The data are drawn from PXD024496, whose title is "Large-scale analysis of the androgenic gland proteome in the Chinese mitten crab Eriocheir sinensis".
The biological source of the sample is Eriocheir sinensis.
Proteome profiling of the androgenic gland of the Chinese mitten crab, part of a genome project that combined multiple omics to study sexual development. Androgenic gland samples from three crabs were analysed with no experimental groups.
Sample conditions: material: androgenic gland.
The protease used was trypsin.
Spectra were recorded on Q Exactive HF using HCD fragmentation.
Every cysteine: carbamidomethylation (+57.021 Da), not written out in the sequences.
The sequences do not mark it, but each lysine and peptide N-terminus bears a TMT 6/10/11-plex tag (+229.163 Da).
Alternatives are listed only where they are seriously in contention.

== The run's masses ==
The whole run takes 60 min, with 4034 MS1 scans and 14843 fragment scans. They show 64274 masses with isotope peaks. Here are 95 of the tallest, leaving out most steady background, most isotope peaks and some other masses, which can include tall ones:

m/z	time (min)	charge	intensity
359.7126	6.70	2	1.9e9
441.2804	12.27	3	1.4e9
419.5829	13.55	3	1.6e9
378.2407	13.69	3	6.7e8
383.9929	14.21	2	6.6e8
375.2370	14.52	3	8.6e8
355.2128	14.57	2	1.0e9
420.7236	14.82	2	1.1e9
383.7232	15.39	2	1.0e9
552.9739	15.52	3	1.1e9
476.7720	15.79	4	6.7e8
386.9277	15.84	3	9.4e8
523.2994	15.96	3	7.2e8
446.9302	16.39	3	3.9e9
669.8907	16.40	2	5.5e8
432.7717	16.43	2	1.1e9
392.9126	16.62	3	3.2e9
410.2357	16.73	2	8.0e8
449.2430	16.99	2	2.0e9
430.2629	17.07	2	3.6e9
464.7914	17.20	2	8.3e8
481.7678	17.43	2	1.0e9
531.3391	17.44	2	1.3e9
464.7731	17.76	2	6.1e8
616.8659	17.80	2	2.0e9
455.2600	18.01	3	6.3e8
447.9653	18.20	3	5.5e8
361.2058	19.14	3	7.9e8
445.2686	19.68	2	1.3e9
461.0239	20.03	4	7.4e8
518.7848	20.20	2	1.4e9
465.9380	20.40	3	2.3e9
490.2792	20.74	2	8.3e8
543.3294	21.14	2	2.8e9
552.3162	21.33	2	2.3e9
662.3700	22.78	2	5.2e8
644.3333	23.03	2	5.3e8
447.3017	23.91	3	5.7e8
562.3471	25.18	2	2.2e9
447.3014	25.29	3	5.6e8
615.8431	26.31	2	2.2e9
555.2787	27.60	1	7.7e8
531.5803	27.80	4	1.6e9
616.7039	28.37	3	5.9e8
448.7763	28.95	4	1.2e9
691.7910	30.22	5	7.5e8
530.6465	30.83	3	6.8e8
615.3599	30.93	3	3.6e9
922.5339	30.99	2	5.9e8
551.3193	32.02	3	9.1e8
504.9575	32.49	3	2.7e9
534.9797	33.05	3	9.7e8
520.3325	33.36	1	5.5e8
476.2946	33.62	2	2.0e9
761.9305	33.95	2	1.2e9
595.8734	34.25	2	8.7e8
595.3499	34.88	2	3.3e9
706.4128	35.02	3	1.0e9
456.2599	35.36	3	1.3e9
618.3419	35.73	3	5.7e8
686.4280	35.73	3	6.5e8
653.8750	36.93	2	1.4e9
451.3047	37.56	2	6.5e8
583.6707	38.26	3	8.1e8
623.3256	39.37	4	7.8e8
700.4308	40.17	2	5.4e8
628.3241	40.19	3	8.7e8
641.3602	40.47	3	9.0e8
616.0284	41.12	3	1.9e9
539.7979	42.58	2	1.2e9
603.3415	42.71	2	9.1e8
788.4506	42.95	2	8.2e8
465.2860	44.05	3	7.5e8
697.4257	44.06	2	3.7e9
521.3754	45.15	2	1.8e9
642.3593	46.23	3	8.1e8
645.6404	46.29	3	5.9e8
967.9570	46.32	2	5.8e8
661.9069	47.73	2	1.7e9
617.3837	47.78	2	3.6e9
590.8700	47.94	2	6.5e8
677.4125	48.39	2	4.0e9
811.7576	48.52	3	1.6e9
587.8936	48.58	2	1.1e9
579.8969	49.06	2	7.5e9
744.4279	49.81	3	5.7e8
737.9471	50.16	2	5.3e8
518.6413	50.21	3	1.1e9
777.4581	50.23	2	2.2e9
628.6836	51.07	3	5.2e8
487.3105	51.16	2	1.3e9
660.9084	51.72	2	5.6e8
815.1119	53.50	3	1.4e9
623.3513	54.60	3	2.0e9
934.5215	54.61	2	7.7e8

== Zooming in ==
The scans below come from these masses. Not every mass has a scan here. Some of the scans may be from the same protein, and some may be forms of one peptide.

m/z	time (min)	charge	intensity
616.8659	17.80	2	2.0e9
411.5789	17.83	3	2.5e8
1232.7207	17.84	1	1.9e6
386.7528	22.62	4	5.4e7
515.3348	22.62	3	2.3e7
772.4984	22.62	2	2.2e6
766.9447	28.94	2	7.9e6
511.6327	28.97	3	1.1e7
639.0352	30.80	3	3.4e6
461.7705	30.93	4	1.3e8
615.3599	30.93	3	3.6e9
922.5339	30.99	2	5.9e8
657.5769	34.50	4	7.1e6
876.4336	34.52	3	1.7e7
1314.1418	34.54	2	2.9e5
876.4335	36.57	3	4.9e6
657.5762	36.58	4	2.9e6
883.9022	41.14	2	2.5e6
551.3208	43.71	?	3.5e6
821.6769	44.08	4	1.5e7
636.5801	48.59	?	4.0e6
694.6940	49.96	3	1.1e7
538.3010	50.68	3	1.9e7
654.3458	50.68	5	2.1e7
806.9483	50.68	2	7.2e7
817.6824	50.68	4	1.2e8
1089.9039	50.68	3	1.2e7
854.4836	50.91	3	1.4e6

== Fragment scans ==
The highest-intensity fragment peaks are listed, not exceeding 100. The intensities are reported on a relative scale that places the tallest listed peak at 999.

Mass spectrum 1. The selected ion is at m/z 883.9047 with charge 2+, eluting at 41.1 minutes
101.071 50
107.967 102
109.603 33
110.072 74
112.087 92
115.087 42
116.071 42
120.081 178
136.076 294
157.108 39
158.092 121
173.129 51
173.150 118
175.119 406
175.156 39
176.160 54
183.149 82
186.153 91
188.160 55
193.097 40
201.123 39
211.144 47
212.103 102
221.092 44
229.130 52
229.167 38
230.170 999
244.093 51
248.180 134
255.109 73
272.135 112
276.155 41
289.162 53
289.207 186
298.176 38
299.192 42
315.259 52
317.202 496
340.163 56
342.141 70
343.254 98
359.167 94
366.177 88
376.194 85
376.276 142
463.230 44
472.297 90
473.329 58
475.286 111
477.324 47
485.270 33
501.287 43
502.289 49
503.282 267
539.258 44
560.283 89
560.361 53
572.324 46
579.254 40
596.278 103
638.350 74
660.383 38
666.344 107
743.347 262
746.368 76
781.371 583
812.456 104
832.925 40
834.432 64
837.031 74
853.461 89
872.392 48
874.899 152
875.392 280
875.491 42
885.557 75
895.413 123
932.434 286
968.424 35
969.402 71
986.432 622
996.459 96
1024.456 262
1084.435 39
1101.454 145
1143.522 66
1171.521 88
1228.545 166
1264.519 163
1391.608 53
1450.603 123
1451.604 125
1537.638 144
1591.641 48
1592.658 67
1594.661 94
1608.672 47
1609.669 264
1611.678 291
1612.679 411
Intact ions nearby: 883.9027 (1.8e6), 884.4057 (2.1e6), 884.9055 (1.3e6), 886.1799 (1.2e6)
Ions assigned: 175.12 = y1 +R | 289.16 = y2 +N | 376.19 = y3 +S | 539.26 = y4 +Y | 596.28 = y5 +G | 743.35 = y6 +F | 872.39 = y7 +E | 986.43 = y8 +N | 1101.45 = y9 +D | 1264.52 = y10 +Y | 1450.60 = y11 +W | 317.20 = b1 +S | 503.28 = b2 +W | 666.34 = b3 +Y | 781.37 = b4 +D | 895.41 = b5 +N | 1024.46 = b6 +E | 1171.52 = b7 +F | 1228.55 = b8 +G | 1391.61 = b9 +Y | 157.11 = y1-H2O | 158.09 = y1-NH3 | 272.14 = y2-NH3 | 359.17 = y3-NH3 | 579.25 = y5-NH3 | 968.42 = y8-H2O | 969.40 = y8-NH3 | 1084.44 = y9-NH3 | 485.27 = b2-H2O | 289.21 = a1 | 475.29 = a2 | 638.35 = a3 | 996.46 = a6 | 1143.52 = a7 | 874.90 = precursor-H2O 2+ | 875.39 = precursor-NH3 2+ | 193.10 = int GY-CO | 221.09 = int GY | 244.09 = int NE | 112.09 = imm. R-NH3 | 120.08 = imm. F | 136.08 = imm. Y | 230.17 = tag ion | 1451.60 = y11 13C
Possible peptides:
  SWYDNEFGYSNR: 0.99

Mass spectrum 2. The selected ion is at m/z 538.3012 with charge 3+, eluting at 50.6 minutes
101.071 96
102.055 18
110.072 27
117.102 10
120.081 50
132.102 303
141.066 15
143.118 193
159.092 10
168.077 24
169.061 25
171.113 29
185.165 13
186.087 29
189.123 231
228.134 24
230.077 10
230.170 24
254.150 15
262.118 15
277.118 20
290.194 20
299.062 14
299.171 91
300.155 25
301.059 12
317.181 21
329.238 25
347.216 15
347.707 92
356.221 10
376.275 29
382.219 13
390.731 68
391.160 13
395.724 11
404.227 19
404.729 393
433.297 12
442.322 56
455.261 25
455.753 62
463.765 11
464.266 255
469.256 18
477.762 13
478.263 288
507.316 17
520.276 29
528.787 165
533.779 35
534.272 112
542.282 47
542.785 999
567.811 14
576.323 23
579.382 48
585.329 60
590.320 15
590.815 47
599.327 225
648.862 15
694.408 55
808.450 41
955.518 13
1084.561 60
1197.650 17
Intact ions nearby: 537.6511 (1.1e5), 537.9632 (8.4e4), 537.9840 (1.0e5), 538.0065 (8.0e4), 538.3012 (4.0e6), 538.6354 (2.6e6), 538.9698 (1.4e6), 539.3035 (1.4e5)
Ions assigned: 132.10 = y1 +L | 189.12 = y2 +G | 317.18 = y3 +Q | 329.24 = b1 +V | 442.32 = b2 +L | 579.38 = b3 +H | 290.19 = b3 2+ | 694.41 = b4 +D | 347.71 = b4 2+ | 808.45 = b5 +N | 404.73 = b5 2+ | 955.52 = b6 +F | 478.26 = b6 2+ | 1084.56 = b7 +E | 542.79 = b7 2+ | 1197.65 = b8 +I | 599.33 = b8 2+ | 648.86 = b9 2+ +V | 171.11 = y2-H2O | 299.17 = y3-H2O | 300.16 = y3-NH3 | 395.72 = b5-H2O 2+ | 469.26 = b6-H2O 2+ | 533.78 = b7-H2O 2+ | 534.27 = b7-NH3 2+ | 590.32 = b8-H2O 2+ | 590.82 = b8-NH3 2+ | 186.09 = int QG | 228.13 = int VQ | 230.08 = int DN | 262.12 = int NF | 277.12 = int FE | 391.16 = int NFE | 101.07 = imm. Q | 102.06 = imm. E | 110.07 = imm. H | 120.08 = imm. F | 230.17 = tag ion
Possible peptides:
  VLHDNFEIVQGL: 0.99

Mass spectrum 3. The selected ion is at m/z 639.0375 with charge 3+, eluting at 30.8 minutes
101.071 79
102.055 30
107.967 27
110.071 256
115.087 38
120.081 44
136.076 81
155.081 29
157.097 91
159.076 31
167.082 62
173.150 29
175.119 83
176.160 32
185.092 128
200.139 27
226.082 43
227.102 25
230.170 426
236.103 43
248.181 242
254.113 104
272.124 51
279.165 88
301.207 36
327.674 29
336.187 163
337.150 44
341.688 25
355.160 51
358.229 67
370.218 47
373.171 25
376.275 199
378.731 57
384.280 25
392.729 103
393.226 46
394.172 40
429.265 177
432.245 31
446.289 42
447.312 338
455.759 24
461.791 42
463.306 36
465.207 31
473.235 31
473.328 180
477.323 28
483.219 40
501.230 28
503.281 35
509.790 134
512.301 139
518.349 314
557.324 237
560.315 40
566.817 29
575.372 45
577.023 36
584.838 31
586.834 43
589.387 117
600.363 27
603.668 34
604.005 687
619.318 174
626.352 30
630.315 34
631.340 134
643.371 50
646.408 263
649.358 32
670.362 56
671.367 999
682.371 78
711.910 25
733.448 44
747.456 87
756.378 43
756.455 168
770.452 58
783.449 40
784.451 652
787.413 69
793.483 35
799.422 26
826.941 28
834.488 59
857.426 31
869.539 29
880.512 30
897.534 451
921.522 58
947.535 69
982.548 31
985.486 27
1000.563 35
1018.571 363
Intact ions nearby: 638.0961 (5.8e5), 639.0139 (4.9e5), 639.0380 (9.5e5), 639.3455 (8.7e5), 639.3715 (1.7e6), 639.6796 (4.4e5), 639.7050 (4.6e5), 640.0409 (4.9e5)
Ions assigned: 447.31 = y2 +KA | 518.35 = y3 +A | 589.39 = y4 +A | 646.41 = y5 +G | 747.46 = y6 +T | 834.49 = y7 +S | 921.52 = y8 +S | 1018.57 = y9 +P | 509.79 = y9 2+ | 358.23 = b2 +GA | 429.27 = b3 +A | 557.32 = b4 +Q | 671.37 = b5 +N | 784.45 = b6 +I | 897.53 = b7 +I | 1000.56 = y9-H2O | 880.51 = b7-NH3 | 643.37 = a5 | 756.46 = a6 | 869.54 = a7 | 157.10 = int PS-CO | 159.08 = int TG | 167.08 = int PS-H2O | 185.09 = int PS | 254.11 = int PSS-H2O | 272.12 = int PSS | 373.17 = int PSST | 501.23 = int PSSTGA | 101.07 = imm. Q | 230.17 = tag ion
Possible peptides:
  GAAQNIIPSSTGAAKA: 0.99

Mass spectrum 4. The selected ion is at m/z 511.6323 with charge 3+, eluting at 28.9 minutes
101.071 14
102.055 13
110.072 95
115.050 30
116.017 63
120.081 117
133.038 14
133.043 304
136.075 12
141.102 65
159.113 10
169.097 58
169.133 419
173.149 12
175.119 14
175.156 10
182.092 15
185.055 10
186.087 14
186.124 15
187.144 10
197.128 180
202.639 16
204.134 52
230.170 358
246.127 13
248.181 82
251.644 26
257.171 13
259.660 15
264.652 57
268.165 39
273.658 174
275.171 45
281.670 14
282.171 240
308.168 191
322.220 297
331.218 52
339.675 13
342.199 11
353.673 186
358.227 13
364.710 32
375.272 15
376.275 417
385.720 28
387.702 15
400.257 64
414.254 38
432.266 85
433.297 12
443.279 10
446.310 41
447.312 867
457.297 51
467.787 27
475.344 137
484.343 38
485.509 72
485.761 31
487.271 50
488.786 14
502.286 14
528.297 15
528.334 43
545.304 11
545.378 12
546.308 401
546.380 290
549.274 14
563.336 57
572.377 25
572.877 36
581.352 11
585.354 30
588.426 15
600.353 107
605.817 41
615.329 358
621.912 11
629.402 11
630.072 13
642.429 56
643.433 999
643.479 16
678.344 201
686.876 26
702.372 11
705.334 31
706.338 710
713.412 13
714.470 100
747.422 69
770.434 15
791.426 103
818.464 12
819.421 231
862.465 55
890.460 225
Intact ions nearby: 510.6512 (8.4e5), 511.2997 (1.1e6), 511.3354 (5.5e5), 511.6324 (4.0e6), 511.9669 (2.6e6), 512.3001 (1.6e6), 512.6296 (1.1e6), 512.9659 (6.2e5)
Ions assigned: 376.28 = y1 +K | 447.31 = y2 +A | 546.38 = y3 +V | 643.43 = y4 +P | 322.22 = y4 2+ | 714.47 = y5 +A | 331.22 = b1 +T | 432.27 = b2 +T | 546.31 = b3 +N | 706.34 = b4 +C | 819.42 = b5 +L | 890.46 = b6 +A | 414.25 = b2-H2O | 528.30 = b3-H2O | 678.34 = a4 | 791.43 = a5 | 862.47 = a6 | 141.10 = int AP-CO | 169.10 = int AP | 169.13 = int PV-CO | 197.13 = int PV | 268.17 = int APV | 133.04 = imm. C(cam) | 230.17 = tag ion
Possible peptides:
  TTNCLAPVAK: 0.99

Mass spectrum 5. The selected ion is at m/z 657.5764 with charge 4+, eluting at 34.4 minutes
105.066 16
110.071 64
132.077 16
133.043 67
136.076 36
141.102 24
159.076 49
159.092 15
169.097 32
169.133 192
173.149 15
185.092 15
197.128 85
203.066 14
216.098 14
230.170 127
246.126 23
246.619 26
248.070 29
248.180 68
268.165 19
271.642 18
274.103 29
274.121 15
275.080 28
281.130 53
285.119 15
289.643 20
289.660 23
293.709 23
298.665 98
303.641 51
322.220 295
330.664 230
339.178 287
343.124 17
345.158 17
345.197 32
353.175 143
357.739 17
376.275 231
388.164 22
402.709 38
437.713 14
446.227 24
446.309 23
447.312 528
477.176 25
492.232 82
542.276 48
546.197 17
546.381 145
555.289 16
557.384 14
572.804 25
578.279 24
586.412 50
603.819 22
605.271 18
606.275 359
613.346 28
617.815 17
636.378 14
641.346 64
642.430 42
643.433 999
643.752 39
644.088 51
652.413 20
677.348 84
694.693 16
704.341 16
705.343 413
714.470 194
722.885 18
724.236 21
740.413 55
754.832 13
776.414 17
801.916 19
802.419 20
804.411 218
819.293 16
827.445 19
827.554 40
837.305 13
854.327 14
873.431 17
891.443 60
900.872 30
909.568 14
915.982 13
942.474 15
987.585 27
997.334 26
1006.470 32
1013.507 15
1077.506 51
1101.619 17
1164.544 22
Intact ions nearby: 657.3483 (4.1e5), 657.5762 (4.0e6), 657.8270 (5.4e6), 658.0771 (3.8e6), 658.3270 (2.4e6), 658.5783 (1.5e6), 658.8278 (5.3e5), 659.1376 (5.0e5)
Against scan 4, this peptide measures about 1094.40 Da heavier. Shared peaks include that scan's y1, y2, y3, y4, y4 2+ and y5.
Ions assigned: 376.28 = y1 +K | 447.31 = y2 +A | 546.38 = y3 +V | 643.43 = y4 +P | 322.22 = y4 2+ | 714.47 = y5 +A | 357.74 = y5 2+ | 827.55 = y6 +L | 987.59 = y7 +C | 1101.62 = y8 +N | 345.20 = b1 +D | 492.23 = b2 +M(ox) | 606.28 = b3 +N | 705.34 = b4 +V | 804.41 = b5 +V | 891.44 = b6 +S | 1006.47 = b7 +N(deam) | 1077.51 = b8 +A | 1164.54 = b9 +S | 542.28 = b3-CH4SO | 641.35 = b4-CH4SO | 740.41 = b5-CH4SO | 827.45 = b6-CH4SO | 873.43 = b6-H2O | 942.47 = b7-CH4SO | 1013.51 = b8-CH4SO | 578.28 = a3 | 677.35 = a4 | 776.41 = a5 | 141.10 = int AP-CO | 159.08 = int AS | 169.10 = int AP | 169.13 = int PV-CO | 197.13 = int PV | 203.07 = int SN(deam) | 216.10 = int TN | 246.13 = int CL-CO | 248.07 = int SC | 268.17 = int APV | 274.10 = int SN(deam)A | 274.12 = int CL | 275.08 = int NC | 345.16 = int CLA | 388.16 = int NCL | 477.18 = int CTTN | 133.04 = imm. C(cam) | 230.17 = tag ion
Possible peptides:
  DM(ox)NVVSN(deam)ASCTTNCLAPVAK: 0.99

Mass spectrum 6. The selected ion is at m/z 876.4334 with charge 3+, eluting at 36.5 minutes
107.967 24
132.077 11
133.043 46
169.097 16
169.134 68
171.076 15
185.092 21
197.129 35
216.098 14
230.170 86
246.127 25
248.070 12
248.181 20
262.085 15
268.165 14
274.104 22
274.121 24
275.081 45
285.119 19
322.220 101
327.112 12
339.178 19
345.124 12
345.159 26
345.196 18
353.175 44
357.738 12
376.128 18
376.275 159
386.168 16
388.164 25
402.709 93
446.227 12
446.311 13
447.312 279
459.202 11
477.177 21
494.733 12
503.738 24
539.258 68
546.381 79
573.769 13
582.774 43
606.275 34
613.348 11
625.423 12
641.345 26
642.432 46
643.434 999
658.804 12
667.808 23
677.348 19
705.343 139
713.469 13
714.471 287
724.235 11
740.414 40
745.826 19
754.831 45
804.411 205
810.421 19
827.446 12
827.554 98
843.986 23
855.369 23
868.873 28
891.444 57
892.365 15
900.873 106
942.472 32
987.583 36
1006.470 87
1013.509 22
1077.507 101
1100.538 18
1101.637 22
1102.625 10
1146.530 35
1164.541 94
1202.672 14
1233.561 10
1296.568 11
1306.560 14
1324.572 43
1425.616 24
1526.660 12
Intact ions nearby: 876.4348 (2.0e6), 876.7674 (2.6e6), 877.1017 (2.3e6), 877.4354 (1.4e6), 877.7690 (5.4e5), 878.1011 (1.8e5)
Same neutral mass as scan 5, at another charge, but 2 min later. The peaks in common include that scan's y3, y4, y4 2+, y5, y5 2+, y6, y7 and y8.
Ions assigned: 376.28 = y1 +K | 447.31 = y2 +A | 546.38 = y3 +V | 643.43 = y4 +P | 322.22 = y4 2+ | 714.47 = y5 +A | 357.74 = y5 2+ | 827.55 = y6 +L | 987.58 = y7 +C | 1101.64 = y8 +N | 1202.67 = y9 +T | 345.20 = b1 +D | 606.28 = b3 +M(ox)N | 705.34 = b4 +V | 804.41 = b5 +V | 891.44 = b6 +S | 1006.47 = b7 +N(deam) | 1077.51 = b8 +A | 1164.54 = b9 +S | 1324.57 = b10 +C | 1425.62 = b11 +T | 1526.66 = b12 +T | 625.42 = y4-H2O | 641.35 = b4-CH4SO | 740.41 = b5-CH4SO | 827.45 = b6-CH4SO | 942.47 = b7-CH4SO | 1013.51 = b8-CH4SO | 1100.54 = b9-CH4SO | 1146.53 = b9-H2O | 1306.56 = b10-H2O | 677.35 = a4 | 1296.57 = a10 | 169.10 = int AP | 169.13 = int PV-CO | 197.13 = int PV | 216.10 = int TN | 246.13 = int CL-CO | 248.07 = int SC | 262.09 = int M(ox)N | 268.17 = int APV | 274.10 = int SN(deam)A | 274.12 = int CL | 275.08 = int NC | 345.16 = int CLA | 376.13 = int TNC | 388.16 = int NCL | 459.20 = int NCLA | 477.18 = int CTTN | 133.04 = imm. C(cam) | 230.17 = tag ion
Possible peptides:
  DM(ox)NVVSN(deam)ASCTTNCLAPVAK: 0.99

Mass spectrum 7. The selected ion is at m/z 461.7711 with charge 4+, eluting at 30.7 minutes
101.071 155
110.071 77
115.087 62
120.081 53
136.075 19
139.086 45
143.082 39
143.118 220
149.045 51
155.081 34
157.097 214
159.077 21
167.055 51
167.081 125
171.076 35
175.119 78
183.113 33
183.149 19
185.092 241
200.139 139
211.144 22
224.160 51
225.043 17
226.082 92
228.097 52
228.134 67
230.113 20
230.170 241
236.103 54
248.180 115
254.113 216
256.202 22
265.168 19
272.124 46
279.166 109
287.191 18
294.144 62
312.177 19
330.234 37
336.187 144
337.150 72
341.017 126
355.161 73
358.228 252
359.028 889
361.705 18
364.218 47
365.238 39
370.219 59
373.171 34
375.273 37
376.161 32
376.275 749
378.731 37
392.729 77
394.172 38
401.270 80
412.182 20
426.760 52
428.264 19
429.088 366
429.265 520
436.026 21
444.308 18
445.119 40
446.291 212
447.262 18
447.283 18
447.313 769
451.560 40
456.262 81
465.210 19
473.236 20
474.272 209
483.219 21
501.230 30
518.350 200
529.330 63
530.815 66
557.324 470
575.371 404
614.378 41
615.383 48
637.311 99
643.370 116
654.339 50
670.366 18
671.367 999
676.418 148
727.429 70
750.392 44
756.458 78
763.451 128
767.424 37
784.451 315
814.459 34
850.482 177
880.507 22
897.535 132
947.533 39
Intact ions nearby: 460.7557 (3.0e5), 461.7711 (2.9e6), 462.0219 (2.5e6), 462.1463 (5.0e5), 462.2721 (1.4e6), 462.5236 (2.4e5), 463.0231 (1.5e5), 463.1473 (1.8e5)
Relative to scan 3, this peptide measures about 71.04 Da lighter. The peaks in common include that scan's b2, b3, b4, b5, b6 and b7. Shifted by that mass: that scan's y2 to 376.28 (y1 here), y3 to 447.31 (y2 here), y4 to 518.35 (y3 here), y5 to 575.37 (y4 here), y6 to 676.42 (y5 here).
Ions assigned: 376.28 = y1 +K | 447.31 = y2 +A | 224.16 = y2 2+ | 518.35 = y3 +A | 575.37 = y4 +G | 676.42 = y5 +T | 763.45 = y6 +S | 850.48 = y7 +S | 947.53 = y8 +P | 474.27 = y8 2+ | 530.82 = y9 2+ +I | 287.19 = b1 +G | 358.23 = b2 +A | 429.27 = b3 +A | 557.32 = b4 +Q | 671.37 = b5 +N | 784.45 = b6 +I | 897.54 = b7 +I | 654.34 = b5-NH3 | 767.42 = b6-NH3 | 880.51 = b7-NH3 | 330.23 = a2 | 401.27 = a3 | 529.33 = a4 | 643.37 = a5 | 756.46 = a6 | 115.09 = int AA-CO | 143.08 = int AA | 157.10 = int PS-CO | 159.08 = int TG | 167.08 = int PS-H2O | 183.15 = int IP-CO | 185.09 = int PS | 200.14 = int NI-CO | 211.14 = int IP | 228.13 = int NI | 230.11 = int TGA | 254.11 = int PSS-H2O | 272.12 = int PSS | 373.17 = int PSST | 501.23 = int PSSTGA | 101.07 = imm. Q | 230.17 = tag ion
Possible peptides:
  GAAQNIIPSSTGAAK: 0.99

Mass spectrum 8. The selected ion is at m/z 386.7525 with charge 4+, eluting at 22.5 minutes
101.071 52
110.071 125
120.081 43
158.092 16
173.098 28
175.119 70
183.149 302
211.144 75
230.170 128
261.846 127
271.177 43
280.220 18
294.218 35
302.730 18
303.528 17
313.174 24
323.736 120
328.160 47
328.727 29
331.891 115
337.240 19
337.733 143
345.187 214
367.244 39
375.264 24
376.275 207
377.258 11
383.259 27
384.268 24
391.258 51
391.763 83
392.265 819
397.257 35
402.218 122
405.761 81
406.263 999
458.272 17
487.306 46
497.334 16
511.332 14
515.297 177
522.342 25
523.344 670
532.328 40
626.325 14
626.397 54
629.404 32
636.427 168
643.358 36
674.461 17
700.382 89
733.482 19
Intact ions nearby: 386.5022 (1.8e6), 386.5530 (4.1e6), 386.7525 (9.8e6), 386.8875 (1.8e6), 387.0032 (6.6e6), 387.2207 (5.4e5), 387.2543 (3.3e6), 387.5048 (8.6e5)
Ions assigned: 376.28 = y1 +K | 523.34 = y2 +F | 636.43 = y3 +L | 733.48 = y4 +P | 367.24 = y4 2+ | 294.22 = b1 2+ +K | 674.46 = b2 +S | 337.73 = b2 2+ | 406.26 = b3 2+ +H | 271.18 = b3 3+ | 303.53 = b4 3+ +P | 511.33 = b5 2+ +L | 328.73 = b2-H2O 2+ | 397.26 = b3-H2O 2+ | 183.15 = int PL-CO | 211.14 = int PL | 110.07 = imm. H | 120.08 = imm. F | 230.17 = tag ion
Possible peptides:
  KSHPLFK: 0.98

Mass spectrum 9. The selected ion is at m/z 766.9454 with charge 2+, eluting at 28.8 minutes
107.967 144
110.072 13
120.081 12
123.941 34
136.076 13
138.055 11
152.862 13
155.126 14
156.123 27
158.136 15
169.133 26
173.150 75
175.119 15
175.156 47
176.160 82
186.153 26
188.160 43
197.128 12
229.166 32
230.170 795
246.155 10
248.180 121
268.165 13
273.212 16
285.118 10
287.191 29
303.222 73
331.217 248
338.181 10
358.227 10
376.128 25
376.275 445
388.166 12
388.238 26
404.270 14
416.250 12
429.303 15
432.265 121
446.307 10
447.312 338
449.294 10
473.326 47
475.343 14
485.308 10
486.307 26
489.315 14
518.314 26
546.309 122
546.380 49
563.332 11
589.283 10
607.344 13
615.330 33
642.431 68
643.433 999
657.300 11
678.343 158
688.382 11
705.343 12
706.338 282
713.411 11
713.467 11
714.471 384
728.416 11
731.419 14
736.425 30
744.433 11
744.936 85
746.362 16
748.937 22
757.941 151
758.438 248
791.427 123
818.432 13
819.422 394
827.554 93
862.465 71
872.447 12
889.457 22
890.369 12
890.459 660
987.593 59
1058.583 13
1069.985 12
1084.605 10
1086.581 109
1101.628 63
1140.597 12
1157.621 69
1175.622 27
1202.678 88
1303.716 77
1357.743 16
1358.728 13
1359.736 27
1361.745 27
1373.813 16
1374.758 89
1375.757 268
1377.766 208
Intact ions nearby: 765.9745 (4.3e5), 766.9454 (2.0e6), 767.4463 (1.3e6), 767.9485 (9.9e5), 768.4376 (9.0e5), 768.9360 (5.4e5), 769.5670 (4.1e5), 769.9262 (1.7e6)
The same neutral mass as scan 4, in a different charge state and at about the same time. Shared peaks include that scan's b4, b5, b6, y1, y2, y3, y4 and y5.
Ions assigned: 376.28 = y1 +K | 447.31 = y2 +A | 546.38 = y3 +V | 643.43 = y4 +P | 714.47 = y5 +A | 827.55 = y6 +L | 987.59 = y7 +C | 1101.63 = y8 +N | 1202.68 = y9 +T | 331.22 = b1 +T | 432.27 = b2 +T | 546.31 = b3 +N | 706.34 = b4 +C | 819.42 = b5 +L | 890.46 = b6 +A | 1086.58 = b8 +PV | 1157.62 = b9 +A | 429.30 = y2-H2O | 1084.61 = y8-NH3 | 872.45 = b6-H2O | 1140.60 = b9-NH3 | 303.22 = a1 | 404.27 = a2 | 518.31 = a3 | 678.34 = a4 | 791.43 = a5 | 862.47 = a6 | 1058.58 = a8 | 757.94 = precursor-H2O 2+ | 758.44 = precursor-NH3 2+ | 169.13 = int PV-CO | 197.13 = int PV | 268.17 = int APV | 376.13 = int TNC | 388.17 = int NCL | 230.17 = tag ion
Possible peptides:
  TTNCLAPVAK: 0.99

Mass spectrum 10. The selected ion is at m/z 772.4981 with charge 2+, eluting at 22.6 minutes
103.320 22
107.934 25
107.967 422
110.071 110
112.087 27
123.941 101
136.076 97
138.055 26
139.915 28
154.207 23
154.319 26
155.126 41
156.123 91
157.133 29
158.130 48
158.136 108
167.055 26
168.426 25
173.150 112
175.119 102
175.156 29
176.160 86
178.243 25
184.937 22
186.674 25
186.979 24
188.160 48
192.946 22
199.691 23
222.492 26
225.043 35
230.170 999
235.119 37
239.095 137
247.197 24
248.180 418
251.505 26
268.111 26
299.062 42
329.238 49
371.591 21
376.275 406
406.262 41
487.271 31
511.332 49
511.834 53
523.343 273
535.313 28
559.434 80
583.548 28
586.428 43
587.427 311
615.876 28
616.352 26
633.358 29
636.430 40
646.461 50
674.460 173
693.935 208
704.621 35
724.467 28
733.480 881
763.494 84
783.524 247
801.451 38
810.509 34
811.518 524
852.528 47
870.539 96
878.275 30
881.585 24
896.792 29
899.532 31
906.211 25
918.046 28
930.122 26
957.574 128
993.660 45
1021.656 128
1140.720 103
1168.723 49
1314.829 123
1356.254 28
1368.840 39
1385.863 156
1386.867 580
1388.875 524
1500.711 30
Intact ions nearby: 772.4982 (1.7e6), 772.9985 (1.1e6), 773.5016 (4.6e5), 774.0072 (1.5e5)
The same neutral mass as scan 8, at another charge and at about the same time. The peaks in common include scan 8's b2, b5 2+, y1, y2, y3 and y4.
Ions assigned: 376.28 = y1 +K | 523.34 = y2 +F | 636.43 = y3 +L | 733.48 = y4 +P | 870.54 = y5 +H | 957.57 = y6 +S | 587.43 = b1 +K | 674.46 = b2 +S | 811.52 = b3 +H | 1021.66 = b5 +PL | 511.33 = b5 2+ | 1168.72 = b6 +F | 559.43 = a1 | 646.46 = a2 | 783.52 = a3 | 993.66 = a5 | 1140.72 = a6 | 763.49 = precursor-H2O 2+ | 110.07 = imm. H | 230.17 = tag ion | 511.83 = b5 2+ 13C
Possible peptides:
  KSHPLFK: 0.98

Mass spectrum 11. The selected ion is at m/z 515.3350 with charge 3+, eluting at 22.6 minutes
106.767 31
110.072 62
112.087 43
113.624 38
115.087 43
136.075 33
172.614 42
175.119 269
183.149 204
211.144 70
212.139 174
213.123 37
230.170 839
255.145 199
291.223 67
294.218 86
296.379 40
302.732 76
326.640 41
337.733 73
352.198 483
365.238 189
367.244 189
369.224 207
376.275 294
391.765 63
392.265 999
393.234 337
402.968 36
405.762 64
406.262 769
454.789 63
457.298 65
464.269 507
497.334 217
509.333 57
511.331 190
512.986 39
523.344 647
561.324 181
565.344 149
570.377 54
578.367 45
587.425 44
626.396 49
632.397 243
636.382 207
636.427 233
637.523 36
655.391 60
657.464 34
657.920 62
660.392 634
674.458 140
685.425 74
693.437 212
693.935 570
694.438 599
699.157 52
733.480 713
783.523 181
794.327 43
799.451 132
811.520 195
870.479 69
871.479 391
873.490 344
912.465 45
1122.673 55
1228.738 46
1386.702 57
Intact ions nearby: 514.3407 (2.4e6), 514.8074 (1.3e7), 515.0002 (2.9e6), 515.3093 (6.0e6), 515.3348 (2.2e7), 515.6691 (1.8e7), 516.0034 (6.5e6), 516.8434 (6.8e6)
The same neutral mass as scan 10, in a different charge state and at about the same time. Recurring here: that scan's b1, b2, b3, b5 2+, y1, y2, y3 and y4.
Ions assigned: 376.28 = y1 +K | 523.34 = y2 +F | 636.43 = y3 +L | 733.48 = y4 +P | 367.24 = y4 2+ | 587.43 = b1 +K | 294.22 = b1 2+ | 674.46 = b2 +S | 337.73 = b2 2+ | 811.52 = b3 +H | 406.26 = b3 2+ | 454.79 = b4 2+ +P | 511.33 = b5 2+ +L | 783.52 = a3 | 509.33 = precursor-H2O 3+ | 110.07 = imm. H | 230.17 = tag ion
Possible peptides:
  KSHPLFK: 0.95

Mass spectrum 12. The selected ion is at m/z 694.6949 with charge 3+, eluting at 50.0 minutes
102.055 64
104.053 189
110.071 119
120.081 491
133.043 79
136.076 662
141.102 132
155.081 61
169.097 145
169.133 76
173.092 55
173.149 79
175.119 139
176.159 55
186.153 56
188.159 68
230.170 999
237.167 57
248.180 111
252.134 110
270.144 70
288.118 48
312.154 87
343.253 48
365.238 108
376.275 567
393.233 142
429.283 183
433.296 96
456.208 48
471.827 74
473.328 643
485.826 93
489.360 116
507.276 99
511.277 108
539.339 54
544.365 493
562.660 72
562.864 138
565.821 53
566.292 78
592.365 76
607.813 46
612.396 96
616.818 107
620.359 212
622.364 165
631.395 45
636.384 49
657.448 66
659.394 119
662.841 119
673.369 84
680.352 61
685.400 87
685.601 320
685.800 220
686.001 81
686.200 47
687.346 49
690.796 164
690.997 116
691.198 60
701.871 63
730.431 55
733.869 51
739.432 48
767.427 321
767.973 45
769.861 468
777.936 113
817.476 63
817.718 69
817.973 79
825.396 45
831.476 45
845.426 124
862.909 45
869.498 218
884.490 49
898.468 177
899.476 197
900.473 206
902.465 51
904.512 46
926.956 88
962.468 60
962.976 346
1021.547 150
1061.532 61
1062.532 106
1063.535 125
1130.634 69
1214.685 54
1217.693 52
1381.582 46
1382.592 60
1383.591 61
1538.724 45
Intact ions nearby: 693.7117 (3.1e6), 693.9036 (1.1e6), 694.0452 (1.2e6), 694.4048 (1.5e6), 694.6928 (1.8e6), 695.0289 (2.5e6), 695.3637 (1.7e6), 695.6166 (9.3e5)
Ions assigned: no ion series assigned
Possible peptides: none found

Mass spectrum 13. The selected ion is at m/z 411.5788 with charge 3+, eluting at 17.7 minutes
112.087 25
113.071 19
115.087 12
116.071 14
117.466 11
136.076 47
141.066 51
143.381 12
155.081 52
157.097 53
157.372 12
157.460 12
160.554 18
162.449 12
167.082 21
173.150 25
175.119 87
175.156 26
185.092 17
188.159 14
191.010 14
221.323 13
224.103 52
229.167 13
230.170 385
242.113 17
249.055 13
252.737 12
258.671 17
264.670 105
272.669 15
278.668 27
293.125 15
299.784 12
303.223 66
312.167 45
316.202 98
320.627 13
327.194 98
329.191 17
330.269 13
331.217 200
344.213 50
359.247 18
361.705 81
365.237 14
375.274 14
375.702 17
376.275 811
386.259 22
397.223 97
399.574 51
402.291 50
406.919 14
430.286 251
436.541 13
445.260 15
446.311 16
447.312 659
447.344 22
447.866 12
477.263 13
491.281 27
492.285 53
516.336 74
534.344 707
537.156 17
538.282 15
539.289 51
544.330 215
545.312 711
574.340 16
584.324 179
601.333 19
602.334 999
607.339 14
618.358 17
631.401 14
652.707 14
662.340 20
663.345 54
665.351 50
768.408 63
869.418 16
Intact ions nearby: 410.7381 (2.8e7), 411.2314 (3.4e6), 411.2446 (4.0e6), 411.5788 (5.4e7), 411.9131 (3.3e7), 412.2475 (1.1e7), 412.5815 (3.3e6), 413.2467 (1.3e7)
Ions assigned: 376.28 = y1 +K | 447.31 = y2 +A | 534.34 = y3 +S | 631.40 = y4 +P | 316.20 = y4 2+ | 331.22 = b1 +T | 430.29 = b2 +V | 545.31 = b3 +D | 602.33 = b4 +G | 359.25 = y1-NH3 | 516.34 = y3-H2O | 258.67 = y3-H2O 2+ | 584.32 = b4-H2O | 768.41 = b6-H2O | 303.22 = a1 | 402.29 = a2 | 574.34 = a4 | 155.08 = int GP | 157.10 = int PS-CO | 167.08 = int PS-H2O | 185.09 = int PS | 224.10 = int GPS-H2O | 242.11 = int GPS | 230.17 = tag ion
Possible peptides:
  TVDGPSAK: 0.99

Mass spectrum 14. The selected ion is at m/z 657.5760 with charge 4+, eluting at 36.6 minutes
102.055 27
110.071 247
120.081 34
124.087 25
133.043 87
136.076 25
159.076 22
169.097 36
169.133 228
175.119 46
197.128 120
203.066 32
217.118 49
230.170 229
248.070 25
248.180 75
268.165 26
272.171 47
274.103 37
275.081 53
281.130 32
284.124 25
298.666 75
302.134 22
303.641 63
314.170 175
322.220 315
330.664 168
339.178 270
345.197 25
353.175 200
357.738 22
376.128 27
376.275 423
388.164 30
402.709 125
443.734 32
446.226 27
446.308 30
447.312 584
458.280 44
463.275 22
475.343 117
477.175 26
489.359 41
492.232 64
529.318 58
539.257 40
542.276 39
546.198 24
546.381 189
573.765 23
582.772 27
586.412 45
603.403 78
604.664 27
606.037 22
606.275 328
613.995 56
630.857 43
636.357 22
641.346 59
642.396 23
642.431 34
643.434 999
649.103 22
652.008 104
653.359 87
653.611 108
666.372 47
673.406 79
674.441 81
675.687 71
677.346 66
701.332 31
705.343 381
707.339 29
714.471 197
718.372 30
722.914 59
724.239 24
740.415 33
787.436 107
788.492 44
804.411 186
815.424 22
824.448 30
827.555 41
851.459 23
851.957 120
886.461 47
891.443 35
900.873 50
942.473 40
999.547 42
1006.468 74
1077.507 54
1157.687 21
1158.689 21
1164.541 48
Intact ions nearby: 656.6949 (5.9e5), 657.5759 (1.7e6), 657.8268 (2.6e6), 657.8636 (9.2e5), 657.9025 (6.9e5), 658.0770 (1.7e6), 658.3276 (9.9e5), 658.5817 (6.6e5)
The same precursor as scan 5, but 2 min later. Recurring here: scan 5's y1, y2, y3, y4, y4 2+, y5, y5 2+ and y6.
Ions assigned: 376.28 = y1 +K | 447.31 = y2 +A | 546.38 = y3 +V | 643.43 = y4 +P | 322.22 = y4 2+ | 714.47 = y5 +A | 357.74 = y5 2+ | 827.56 = y6 +L | 345.20 = b1 +D | 492.23 = b2 +M(ox) | 606.28 = b3 +N | 705.34 = b4 +V | 804.41 = b5 +V | 891.44 = b6 +S | 1006.47 = b7 +N(deam) | 1077.51 = b8 +A | 1164.54 = b9 +S | 542.28 = b3-CH4SO | 641.35 = b4-CH4SO | 740.42 = b5-CH4SO | 942.47 = b7-CH4SO | 677.35 = a4 | 159.08 = int AS | 169.10 = int AP | 169.13 = int PV-CO | 197.13 = int PV | 203.07 = int SN(deam) | 248.07 = int SC | 268.17 = int APV | 274.10 = int SN(deam)A | 275.08 = int NC | 284.12 = int VSN(deam)-H2O | 302.13 = int VSN(deam) | 376.13 = int TNC | 388.16 = int NCL | 477.18 = int CTTN | 133.04 = imm. C(cam) | 230.17 = tag ion
Possible peptides:
  DM(ox)NVVSN(deam)ASCTTNCLAPVAK: 0.99

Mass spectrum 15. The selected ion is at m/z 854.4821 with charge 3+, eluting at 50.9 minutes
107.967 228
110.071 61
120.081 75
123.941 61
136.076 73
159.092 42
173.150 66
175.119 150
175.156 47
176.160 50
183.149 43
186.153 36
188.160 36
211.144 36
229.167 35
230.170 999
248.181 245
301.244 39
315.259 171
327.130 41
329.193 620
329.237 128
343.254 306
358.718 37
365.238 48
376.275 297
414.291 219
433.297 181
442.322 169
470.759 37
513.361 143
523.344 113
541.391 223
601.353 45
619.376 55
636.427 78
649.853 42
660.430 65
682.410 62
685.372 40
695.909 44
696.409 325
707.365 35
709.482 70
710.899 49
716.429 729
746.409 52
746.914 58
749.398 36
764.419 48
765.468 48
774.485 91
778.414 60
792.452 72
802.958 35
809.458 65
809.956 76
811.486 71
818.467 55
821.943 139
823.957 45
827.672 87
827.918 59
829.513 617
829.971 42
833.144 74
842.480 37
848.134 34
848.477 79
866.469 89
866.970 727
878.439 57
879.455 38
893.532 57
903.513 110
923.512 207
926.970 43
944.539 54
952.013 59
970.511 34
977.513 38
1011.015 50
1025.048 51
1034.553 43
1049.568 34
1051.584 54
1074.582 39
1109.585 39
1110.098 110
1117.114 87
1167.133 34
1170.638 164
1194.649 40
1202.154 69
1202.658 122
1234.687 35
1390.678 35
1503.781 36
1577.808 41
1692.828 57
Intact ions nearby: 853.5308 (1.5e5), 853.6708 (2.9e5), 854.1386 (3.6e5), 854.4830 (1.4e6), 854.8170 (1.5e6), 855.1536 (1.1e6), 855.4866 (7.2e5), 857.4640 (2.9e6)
Ions assigned: 376.28 = y1 +K | 433.30 = y2 +G | 619.38 = y3 +W | 716.43 = y4 +P | 358.72 = y4 2+ | 829.51 = y5 +I | 944.54 = y6 +N(deam) | 1170.64 = y8 +PE | 829.97 = y10 2+ +MK | 1025.05 = y13 2+ +FNE | 1074.58 = y14 2+ +V | 1110.10 = y15 2+ +A | 343.25 = b1 +I | 414.29 = b2 +A | 513.36 = b3 +V | 660.43 = b4 +F | 903.51 = b6 +NE | 1034.55 = b7 +M | 696.41 = b8 2+ +K | 809.46 = b10 2+ +PE | 866.97 = b11 2+ +N(deam) | 923.51 = b12 2+ +I | 315.26 = a1 | 848.48 = precursor-H2O 3+ | 183.15 = int IP-CO | 211.14 = int IP | 120.08 = imm. F | 159.09 = imm. W | 230.17 = tag ion | 809.96 = b10 2+ 13C
Possible peptides:
  IAVFNEMKPEN(deam)IPWGK: 0.99

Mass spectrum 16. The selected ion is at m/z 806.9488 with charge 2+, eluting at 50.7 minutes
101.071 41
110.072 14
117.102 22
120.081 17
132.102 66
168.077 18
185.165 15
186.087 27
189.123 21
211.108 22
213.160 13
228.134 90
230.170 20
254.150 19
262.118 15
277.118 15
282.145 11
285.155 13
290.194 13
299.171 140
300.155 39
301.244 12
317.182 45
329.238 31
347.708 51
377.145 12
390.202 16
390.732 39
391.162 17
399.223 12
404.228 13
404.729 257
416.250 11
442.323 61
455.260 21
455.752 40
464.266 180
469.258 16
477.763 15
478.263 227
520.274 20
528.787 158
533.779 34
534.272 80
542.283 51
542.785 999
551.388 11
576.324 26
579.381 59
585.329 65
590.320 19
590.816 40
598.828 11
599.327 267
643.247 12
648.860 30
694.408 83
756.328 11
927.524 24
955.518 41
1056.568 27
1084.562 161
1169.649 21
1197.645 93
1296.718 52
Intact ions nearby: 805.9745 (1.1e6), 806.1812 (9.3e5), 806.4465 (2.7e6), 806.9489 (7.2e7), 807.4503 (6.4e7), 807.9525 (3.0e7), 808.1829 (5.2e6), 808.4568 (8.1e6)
Same neutral mass as scan 2, at another charge and at about the same time. Recurring here: that scan's b7, b7 2+, b8, b8 2+, b9 2+, y1, y2 and y3.
Ions assigned: 132.10 = y1 +L | 189.12 = y2 +G | 317.18 = y3 +Q | 416.25 = y4 +V | 329.24 = b1 +V | 442.32 = b2 +L | 579.38 = b3 +H | 694.41 = b4 +D | 955.52 = b6 +NF | 478.26 = b6 2+ | 1084.56 = b7 +E | 542.79 = b7 2+ | 1197.65 = b8 +I | 599.33 = b8 2+ | 1296.72 = b9 +V | 648.86 = b9 2+ | 299.17 = y3-H2O | 300.16 = y3-NH3 | 399.22 = y4-NH3 | 469.26 = b6-H2O 2+ | 533.78 = b7-H2O 2+ | 534.27 = b7-NH3 2+ | 590.32 = b8-H2O 2+ | 590.82 = b8-NH3 2+ | 301.24 = a1 | 551.39 = a3 | 927.52 = a6 | 1056.57 = a7 | 1169.65 = a8 | 185.17 = int IV-CO | 186.09 = int QG | 213.16 = int IV | 228.13 = int VQ | 262.12 = int NF | 277.12 = int FE | 285.16 = int VQG | 377.15 = int DNF | 390.20 = int FEI | 391.16 = int NFE | 101.07 = imm. Q | 110.07 = imm. H | 120.08 = imm. F | 230.17 = tag ion
Possible peptides:
  VLHDNFEIVQGL: 0.99

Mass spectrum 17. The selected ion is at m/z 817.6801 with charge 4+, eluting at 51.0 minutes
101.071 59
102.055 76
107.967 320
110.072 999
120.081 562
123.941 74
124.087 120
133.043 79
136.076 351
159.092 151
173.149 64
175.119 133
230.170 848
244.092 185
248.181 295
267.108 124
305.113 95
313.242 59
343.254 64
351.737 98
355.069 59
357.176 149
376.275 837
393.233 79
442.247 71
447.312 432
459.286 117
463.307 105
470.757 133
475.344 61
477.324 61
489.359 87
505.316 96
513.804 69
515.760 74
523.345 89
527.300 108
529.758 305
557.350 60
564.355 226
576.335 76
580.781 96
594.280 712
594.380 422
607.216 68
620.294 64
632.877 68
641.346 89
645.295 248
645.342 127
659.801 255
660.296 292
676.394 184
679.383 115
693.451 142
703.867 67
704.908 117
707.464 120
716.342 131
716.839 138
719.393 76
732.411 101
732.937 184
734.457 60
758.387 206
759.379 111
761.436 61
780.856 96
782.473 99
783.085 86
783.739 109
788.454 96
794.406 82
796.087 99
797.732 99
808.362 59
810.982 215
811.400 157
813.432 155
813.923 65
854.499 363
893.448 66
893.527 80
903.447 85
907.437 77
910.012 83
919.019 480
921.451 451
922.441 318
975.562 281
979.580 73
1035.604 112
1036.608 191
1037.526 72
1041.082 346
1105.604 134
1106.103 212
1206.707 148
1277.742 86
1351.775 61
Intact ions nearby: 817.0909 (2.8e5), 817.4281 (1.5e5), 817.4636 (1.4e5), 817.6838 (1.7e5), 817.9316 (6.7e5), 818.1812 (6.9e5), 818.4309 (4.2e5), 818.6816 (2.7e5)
Ions assigned: 376.28 = y1 +K | 463.31 = y2 +S | 564.36 = y3 +T | 679.38 = y4 +D | 794.41 = y5 +D | 576.34 = y6 2+ +K | 632.88 = y7 2+ +L | 1351.78 = y8 +S | 676.39 = y8 2+ | 732.94 = y9 2+ +I | 782.47 = y10 2+ +V | 810.98 = y11 2+ +G | 854.50 = y12 2+ +S | 919.02 = y13 2+ +E | 975.56 = y14 2+ +I | 1041.08 = y15 2+ +M | 1105.60 = y16 2+ +E | 783.09 = y17 3+ +H | 758.39 = b5 | 921.45 = b6 +Y | 529.76 = b7 2+ +H | 594.28 = b8 2+ +E | 659.80 = b9 2+ +M | 716.34 = b10 2+ +I | 780.86 = b11 2+ +E | 910.01 = y13-H2O 2+ | 903.45 = b6-H2O | 267.11 = int HE | 102.06 = imm. E | 110.07 = imm. H | 136.08 = imm. Y | 230.17 = tag ion | 716.84 = b10 2+ 13C | 1106.10 = y16 2+ 13C
Possible peptides:
  EGNDLYHEMIESGVISLKDDTSK: 0.99

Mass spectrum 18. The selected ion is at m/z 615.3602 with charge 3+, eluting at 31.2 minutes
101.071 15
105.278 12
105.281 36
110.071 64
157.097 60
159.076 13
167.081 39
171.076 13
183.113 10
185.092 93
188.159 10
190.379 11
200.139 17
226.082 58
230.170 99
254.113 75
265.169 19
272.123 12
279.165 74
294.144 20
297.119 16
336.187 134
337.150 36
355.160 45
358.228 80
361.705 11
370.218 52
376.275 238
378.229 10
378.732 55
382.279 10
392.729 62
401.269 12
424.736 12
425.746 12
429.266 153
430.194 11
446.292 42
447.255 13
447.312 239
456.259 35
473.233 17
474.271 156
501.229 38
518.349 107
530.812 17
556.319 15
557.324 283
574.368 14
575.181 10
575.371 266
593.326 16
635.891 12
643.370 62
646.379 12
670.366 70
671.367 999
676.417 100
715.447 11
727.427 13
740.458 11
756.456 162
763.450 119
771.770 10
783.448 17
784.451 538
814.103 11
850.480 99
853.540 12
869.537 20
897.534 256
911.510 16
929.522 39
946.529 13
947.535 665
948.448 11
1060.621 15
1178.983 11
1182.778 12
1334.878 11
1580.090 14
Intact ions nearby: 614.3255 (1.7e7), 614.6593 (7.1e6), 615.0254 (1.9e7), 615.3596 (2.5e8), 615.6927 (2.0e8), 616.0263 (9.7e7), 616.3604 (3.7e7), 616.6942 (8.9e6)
The same neutral mass as scan 7, at another charge and at about the same time. Shared peaks include scan 7's y3, y4, y5, y6, y7, y8, y8 2+ and y9 2+.
Ions assigned: 376.28 = y1 +K | 447.31 = y2 +A | 518.35 = y3 +A | 575.37 = y4 +G | 676.42 = y5 +T | 763.45 = y6 +S | 850.48 = y7 +S | 425.75 = y7 2+ | 947.54 = y8 +P | 474.27 = y8 2+ | 1060.62 = y9 +I | 530.81 = y9 2+ | 358.23 = b2 +GA | 429.27 = b3 +A | 557.32 = b4 +Q | 671.37 = b5 +N | 784.45 = b6 +I | 897.53 = b7 +I | 929.52 = y8-H2O | 401.27 = a3 | 643.37 = a5 | 756.46 = a6 | 869.54 = a7 | 157.10 = int PS-CO | 159.08 = int TG | 167.08 = int PS-H2O | 185.09 = int PS | 254.11 = int PSS-H2O | 272.12 = int PSS | 430.19 = int PSSTG | 501.23 = int PSSTGA | 101.07 = imm. Q | 230.17 = tag ion
Possible peptides:
  GAAQNIIPSSTGAAK: 0.99

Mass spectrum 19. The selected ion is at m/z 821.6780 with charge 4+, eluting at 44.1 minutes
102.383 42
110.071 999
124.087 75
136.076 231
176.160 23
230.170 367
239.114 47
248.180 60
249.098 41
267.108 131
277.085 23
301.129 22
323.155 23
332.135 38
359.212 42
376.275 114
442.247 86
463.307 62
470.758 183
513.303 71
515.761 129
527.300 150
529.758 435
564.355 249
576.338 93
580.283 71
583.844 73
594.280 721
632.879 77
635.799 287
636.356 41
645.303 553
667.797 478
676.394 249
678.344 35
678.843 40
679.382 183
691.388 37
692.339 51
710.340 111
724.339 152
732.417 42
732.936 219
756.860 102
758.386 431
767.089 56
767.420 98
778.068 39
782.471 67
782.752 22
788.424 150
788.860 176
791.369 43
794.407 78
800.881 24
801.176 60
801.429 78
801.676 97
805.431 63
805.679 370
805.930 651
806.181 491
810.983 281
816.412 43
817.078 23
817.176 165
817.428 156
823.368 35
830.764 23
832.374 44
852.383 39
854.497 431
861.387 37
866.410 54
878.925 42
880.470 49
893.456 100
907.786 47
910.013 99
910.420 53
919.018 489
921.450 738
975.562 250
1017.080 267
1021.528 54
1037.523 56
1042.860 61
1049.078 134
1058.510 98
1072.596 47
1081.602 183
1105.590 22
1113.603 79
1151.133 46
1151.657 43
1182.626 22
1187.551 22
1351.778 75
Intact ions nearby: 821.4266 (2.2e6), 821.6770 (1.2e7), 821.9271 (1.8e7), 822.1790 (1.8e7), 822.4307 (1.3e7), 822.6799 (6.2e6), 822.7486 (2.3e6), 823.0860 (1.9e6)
Relative to scan 17, the neutral mass is about 15.99 Da heavier. The peaks in common include that scan's y8, y8 2+, y9 2+, y10 2+, y11 2+, y12 2+, y13 2+ and y14 2+. Shifted by that mass, divided by the ion's charge: that scan's b9 2+ to 667.80, b10 2+ to 724.34, b11 2+ to 788.86, y15 2+ to 1049.08, y16 2+ to 1113.60.
Ions assigned: 376.28 = y1 +K | 463.31 = y2 +S | 564.36 = y3 +T | 679.38 = y4 +D | 794.41 = y5 +D | 1151.66 = y6 +K | 576.34 = y6 2+ | 632.88 = y7 2+ +L | 1351.78 = y8 +S | 676.39 = y8 2+ | 732.94 = y9 2+ +I | 782.47 = y10 2+ +V | 810.98 = y11 2+ +G | 854.50 = y12 2+ +S | 919.02 = y13 2+ +E | 975.56 = y14 2+ +I | 1049.08 = y15 2+ +M(ox) | 1113.60 = y16 2+ +E | 788.42 = y17 3+ +H | 880.47 = y19 3+ +LY | 359.21 = b1 +E | 645.30 = b4 +GND | 758.39 = b5 +L | 921.45 = b6 +Y | 1058.51 = b7 +H | 529.76 = b7 2+ | 1187.55 = b8 +E | 594.28 = b8 2+ | 667.80 = b9 2+ +M(ox) | 724.34 = b10 2+ +I | 788.86 = b11 2+ +E | 832.37 = b12 2+ +S | 910.42 = b14 2+ +GV | 830.76 = b18 3+ | 910.01 = y13-H2O 2+ | 1017.08 = y15-CH4SO 2+ | 1081.60 = y16-CH4SO 2+ | 823.37 = b12-H2O 2+ | 893.46 = a6 | 805.68 = precursor-CH4SO 4+ | 817.18 = precursor-H2O 4+ | 817.43 = precursor-NH3 4+ | 239.11 = int HE-CO | 249.10 = int HE-H2O | 267.11 = int HE | 277.09 = int EM(ox) | 301.13 = int YH | 110.07 = imm. H | 136.08 = imm. Y | 230.17 = tag ion | 805.93 = precursor-CH4SO 4+ 13C | 806.18 = precursor-CH4SO 4+ 13C2
Possible peptides:
  EGNDLYHEM(ox)IESGVISLKDDTSK: 0.99

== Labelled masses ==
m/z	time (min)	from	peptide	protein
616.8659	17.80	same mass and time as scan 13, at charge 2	TVDGPSAK	Glyceraldehyde-3-phosphate dehydrogenase (D7RF64)
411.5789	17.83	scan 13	TVDGPSAK	Glyceraldehyde-3-phosphate dehydrogenase (D7RF64)
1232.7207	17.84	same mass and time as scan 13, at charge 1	TVDGPSAK	Glyceraldehyde-3-phosphate dehydrogenase (D7RF64)
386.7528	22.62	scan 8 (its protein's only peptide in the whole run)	KSHPLFK	CYTB (rests on one peptide)
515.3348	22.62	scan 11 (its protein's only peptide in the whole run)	KSHPLFK	CYTB (rests on one peptide)
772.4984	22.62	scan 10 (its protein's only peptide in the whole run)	KSHPLFK	CYTB (rests on one peptide)
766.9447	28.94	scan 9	TTNCLAPVAK	Glyceraldehyde-3-phosphate dehydrogenase (D7RF64)
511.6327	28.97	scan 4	TTNCLAPVAK	Glyceraldehyde-3-phosphate dehydrogenase (D7RF64)
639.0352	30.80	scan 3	GAAQNIIPSSTGAAKA	Glyceraldehyde-3-phosphate dehydrogenase (D7RF64)
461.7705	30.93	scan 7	GAAQNIIPSSTGAAK	Glyceraldehyde-3-phosphate dehydrogenase (D7RF64)
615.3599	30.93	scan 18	GAAQNIIPSSTGAAK	Glyceraldehyde-3-phosphate dehydrogenase (D7RF64)
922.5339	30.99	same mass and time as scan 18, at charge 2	GAAQNIIPSSTGAAK	Glyceraldehyde-3-phosphate dehydrogenase (D7RF64)
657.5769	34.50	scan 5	DM(ox)NVVSN(deam)ASCTTNCLAPVAK	Glyceraldehyde-3-phosphate dehydrogenase (D7RF64)
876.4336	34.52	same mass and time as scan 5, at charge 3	DM(ox)NVVSN(deam)ASCTTNCLAPVAK	Glyceraldehyde-3-phosphate dehydrogenase (D7RF64)
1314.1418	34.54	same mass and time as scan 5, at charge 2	DM(ox)NVVSN(deam)ASCTTNCLAPVAK	Glyceraldehyde-3-phosphate dehydrogenase (D7RF64)
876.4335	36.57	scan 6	DM(ox)NVVSN(deam)ASCTTNCLAPVAK	Glyceraldehyde-3-phosphate dehydrogenase (D7RF64)
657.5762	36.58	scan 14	DM(ox)NVVSN(deam)ASCTTNCLAPVAK	Glyceraldehyde-3-phosphate dehydrogenase (D7RF64)
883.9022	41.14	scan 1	SWYDNEFGYSNR	Glyceraldehyde-3-phosphate dehydrogenase (D7RF64)
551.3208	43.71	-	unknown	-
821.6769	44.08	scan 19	EGNDLYHEM(ox)IESGVISLKDDTSK	ATPase
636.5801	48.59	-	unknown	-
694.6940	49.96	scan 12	unknown	-
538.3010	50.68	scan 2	VLHDNFEIVQGL	Glyceraldehyde-3-phosphate dehydrogenase (D7RF64)
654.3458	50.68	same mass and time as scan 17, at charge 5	EGNDLYHEMIESGVISLKDDTSK	ATPase
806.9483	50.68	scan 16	VLHDNFEIVQGL	Glyceraldehyde-3-phosphate dehydrogenase (D7RF64)
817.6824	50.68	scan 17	EGNDLYHEMIESGVISLKDDTSK	ATPase
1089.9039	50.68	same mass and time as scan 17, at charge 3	EGNDLYHEMIESGVISLKDDTSK	ATPase
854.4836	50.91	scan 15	IAVFNEMKPEN(deam)IPWGK	Glyceraldehyde-3-phosphate dehydrogenase (D7RF64)

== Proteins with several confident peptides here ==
- Scans 1, 2, 3, 4, 5, 6, 7, 9, 13, 14, 15, 16 and 18: 8 peptides of Glyceraldehyde-3-phosphate dehydrogenase (D7RF64, Eriocheir sinensis). These scans cover residues 71-86, 140-171, 184-191, 198-213 and 309-320 of its 333 residues.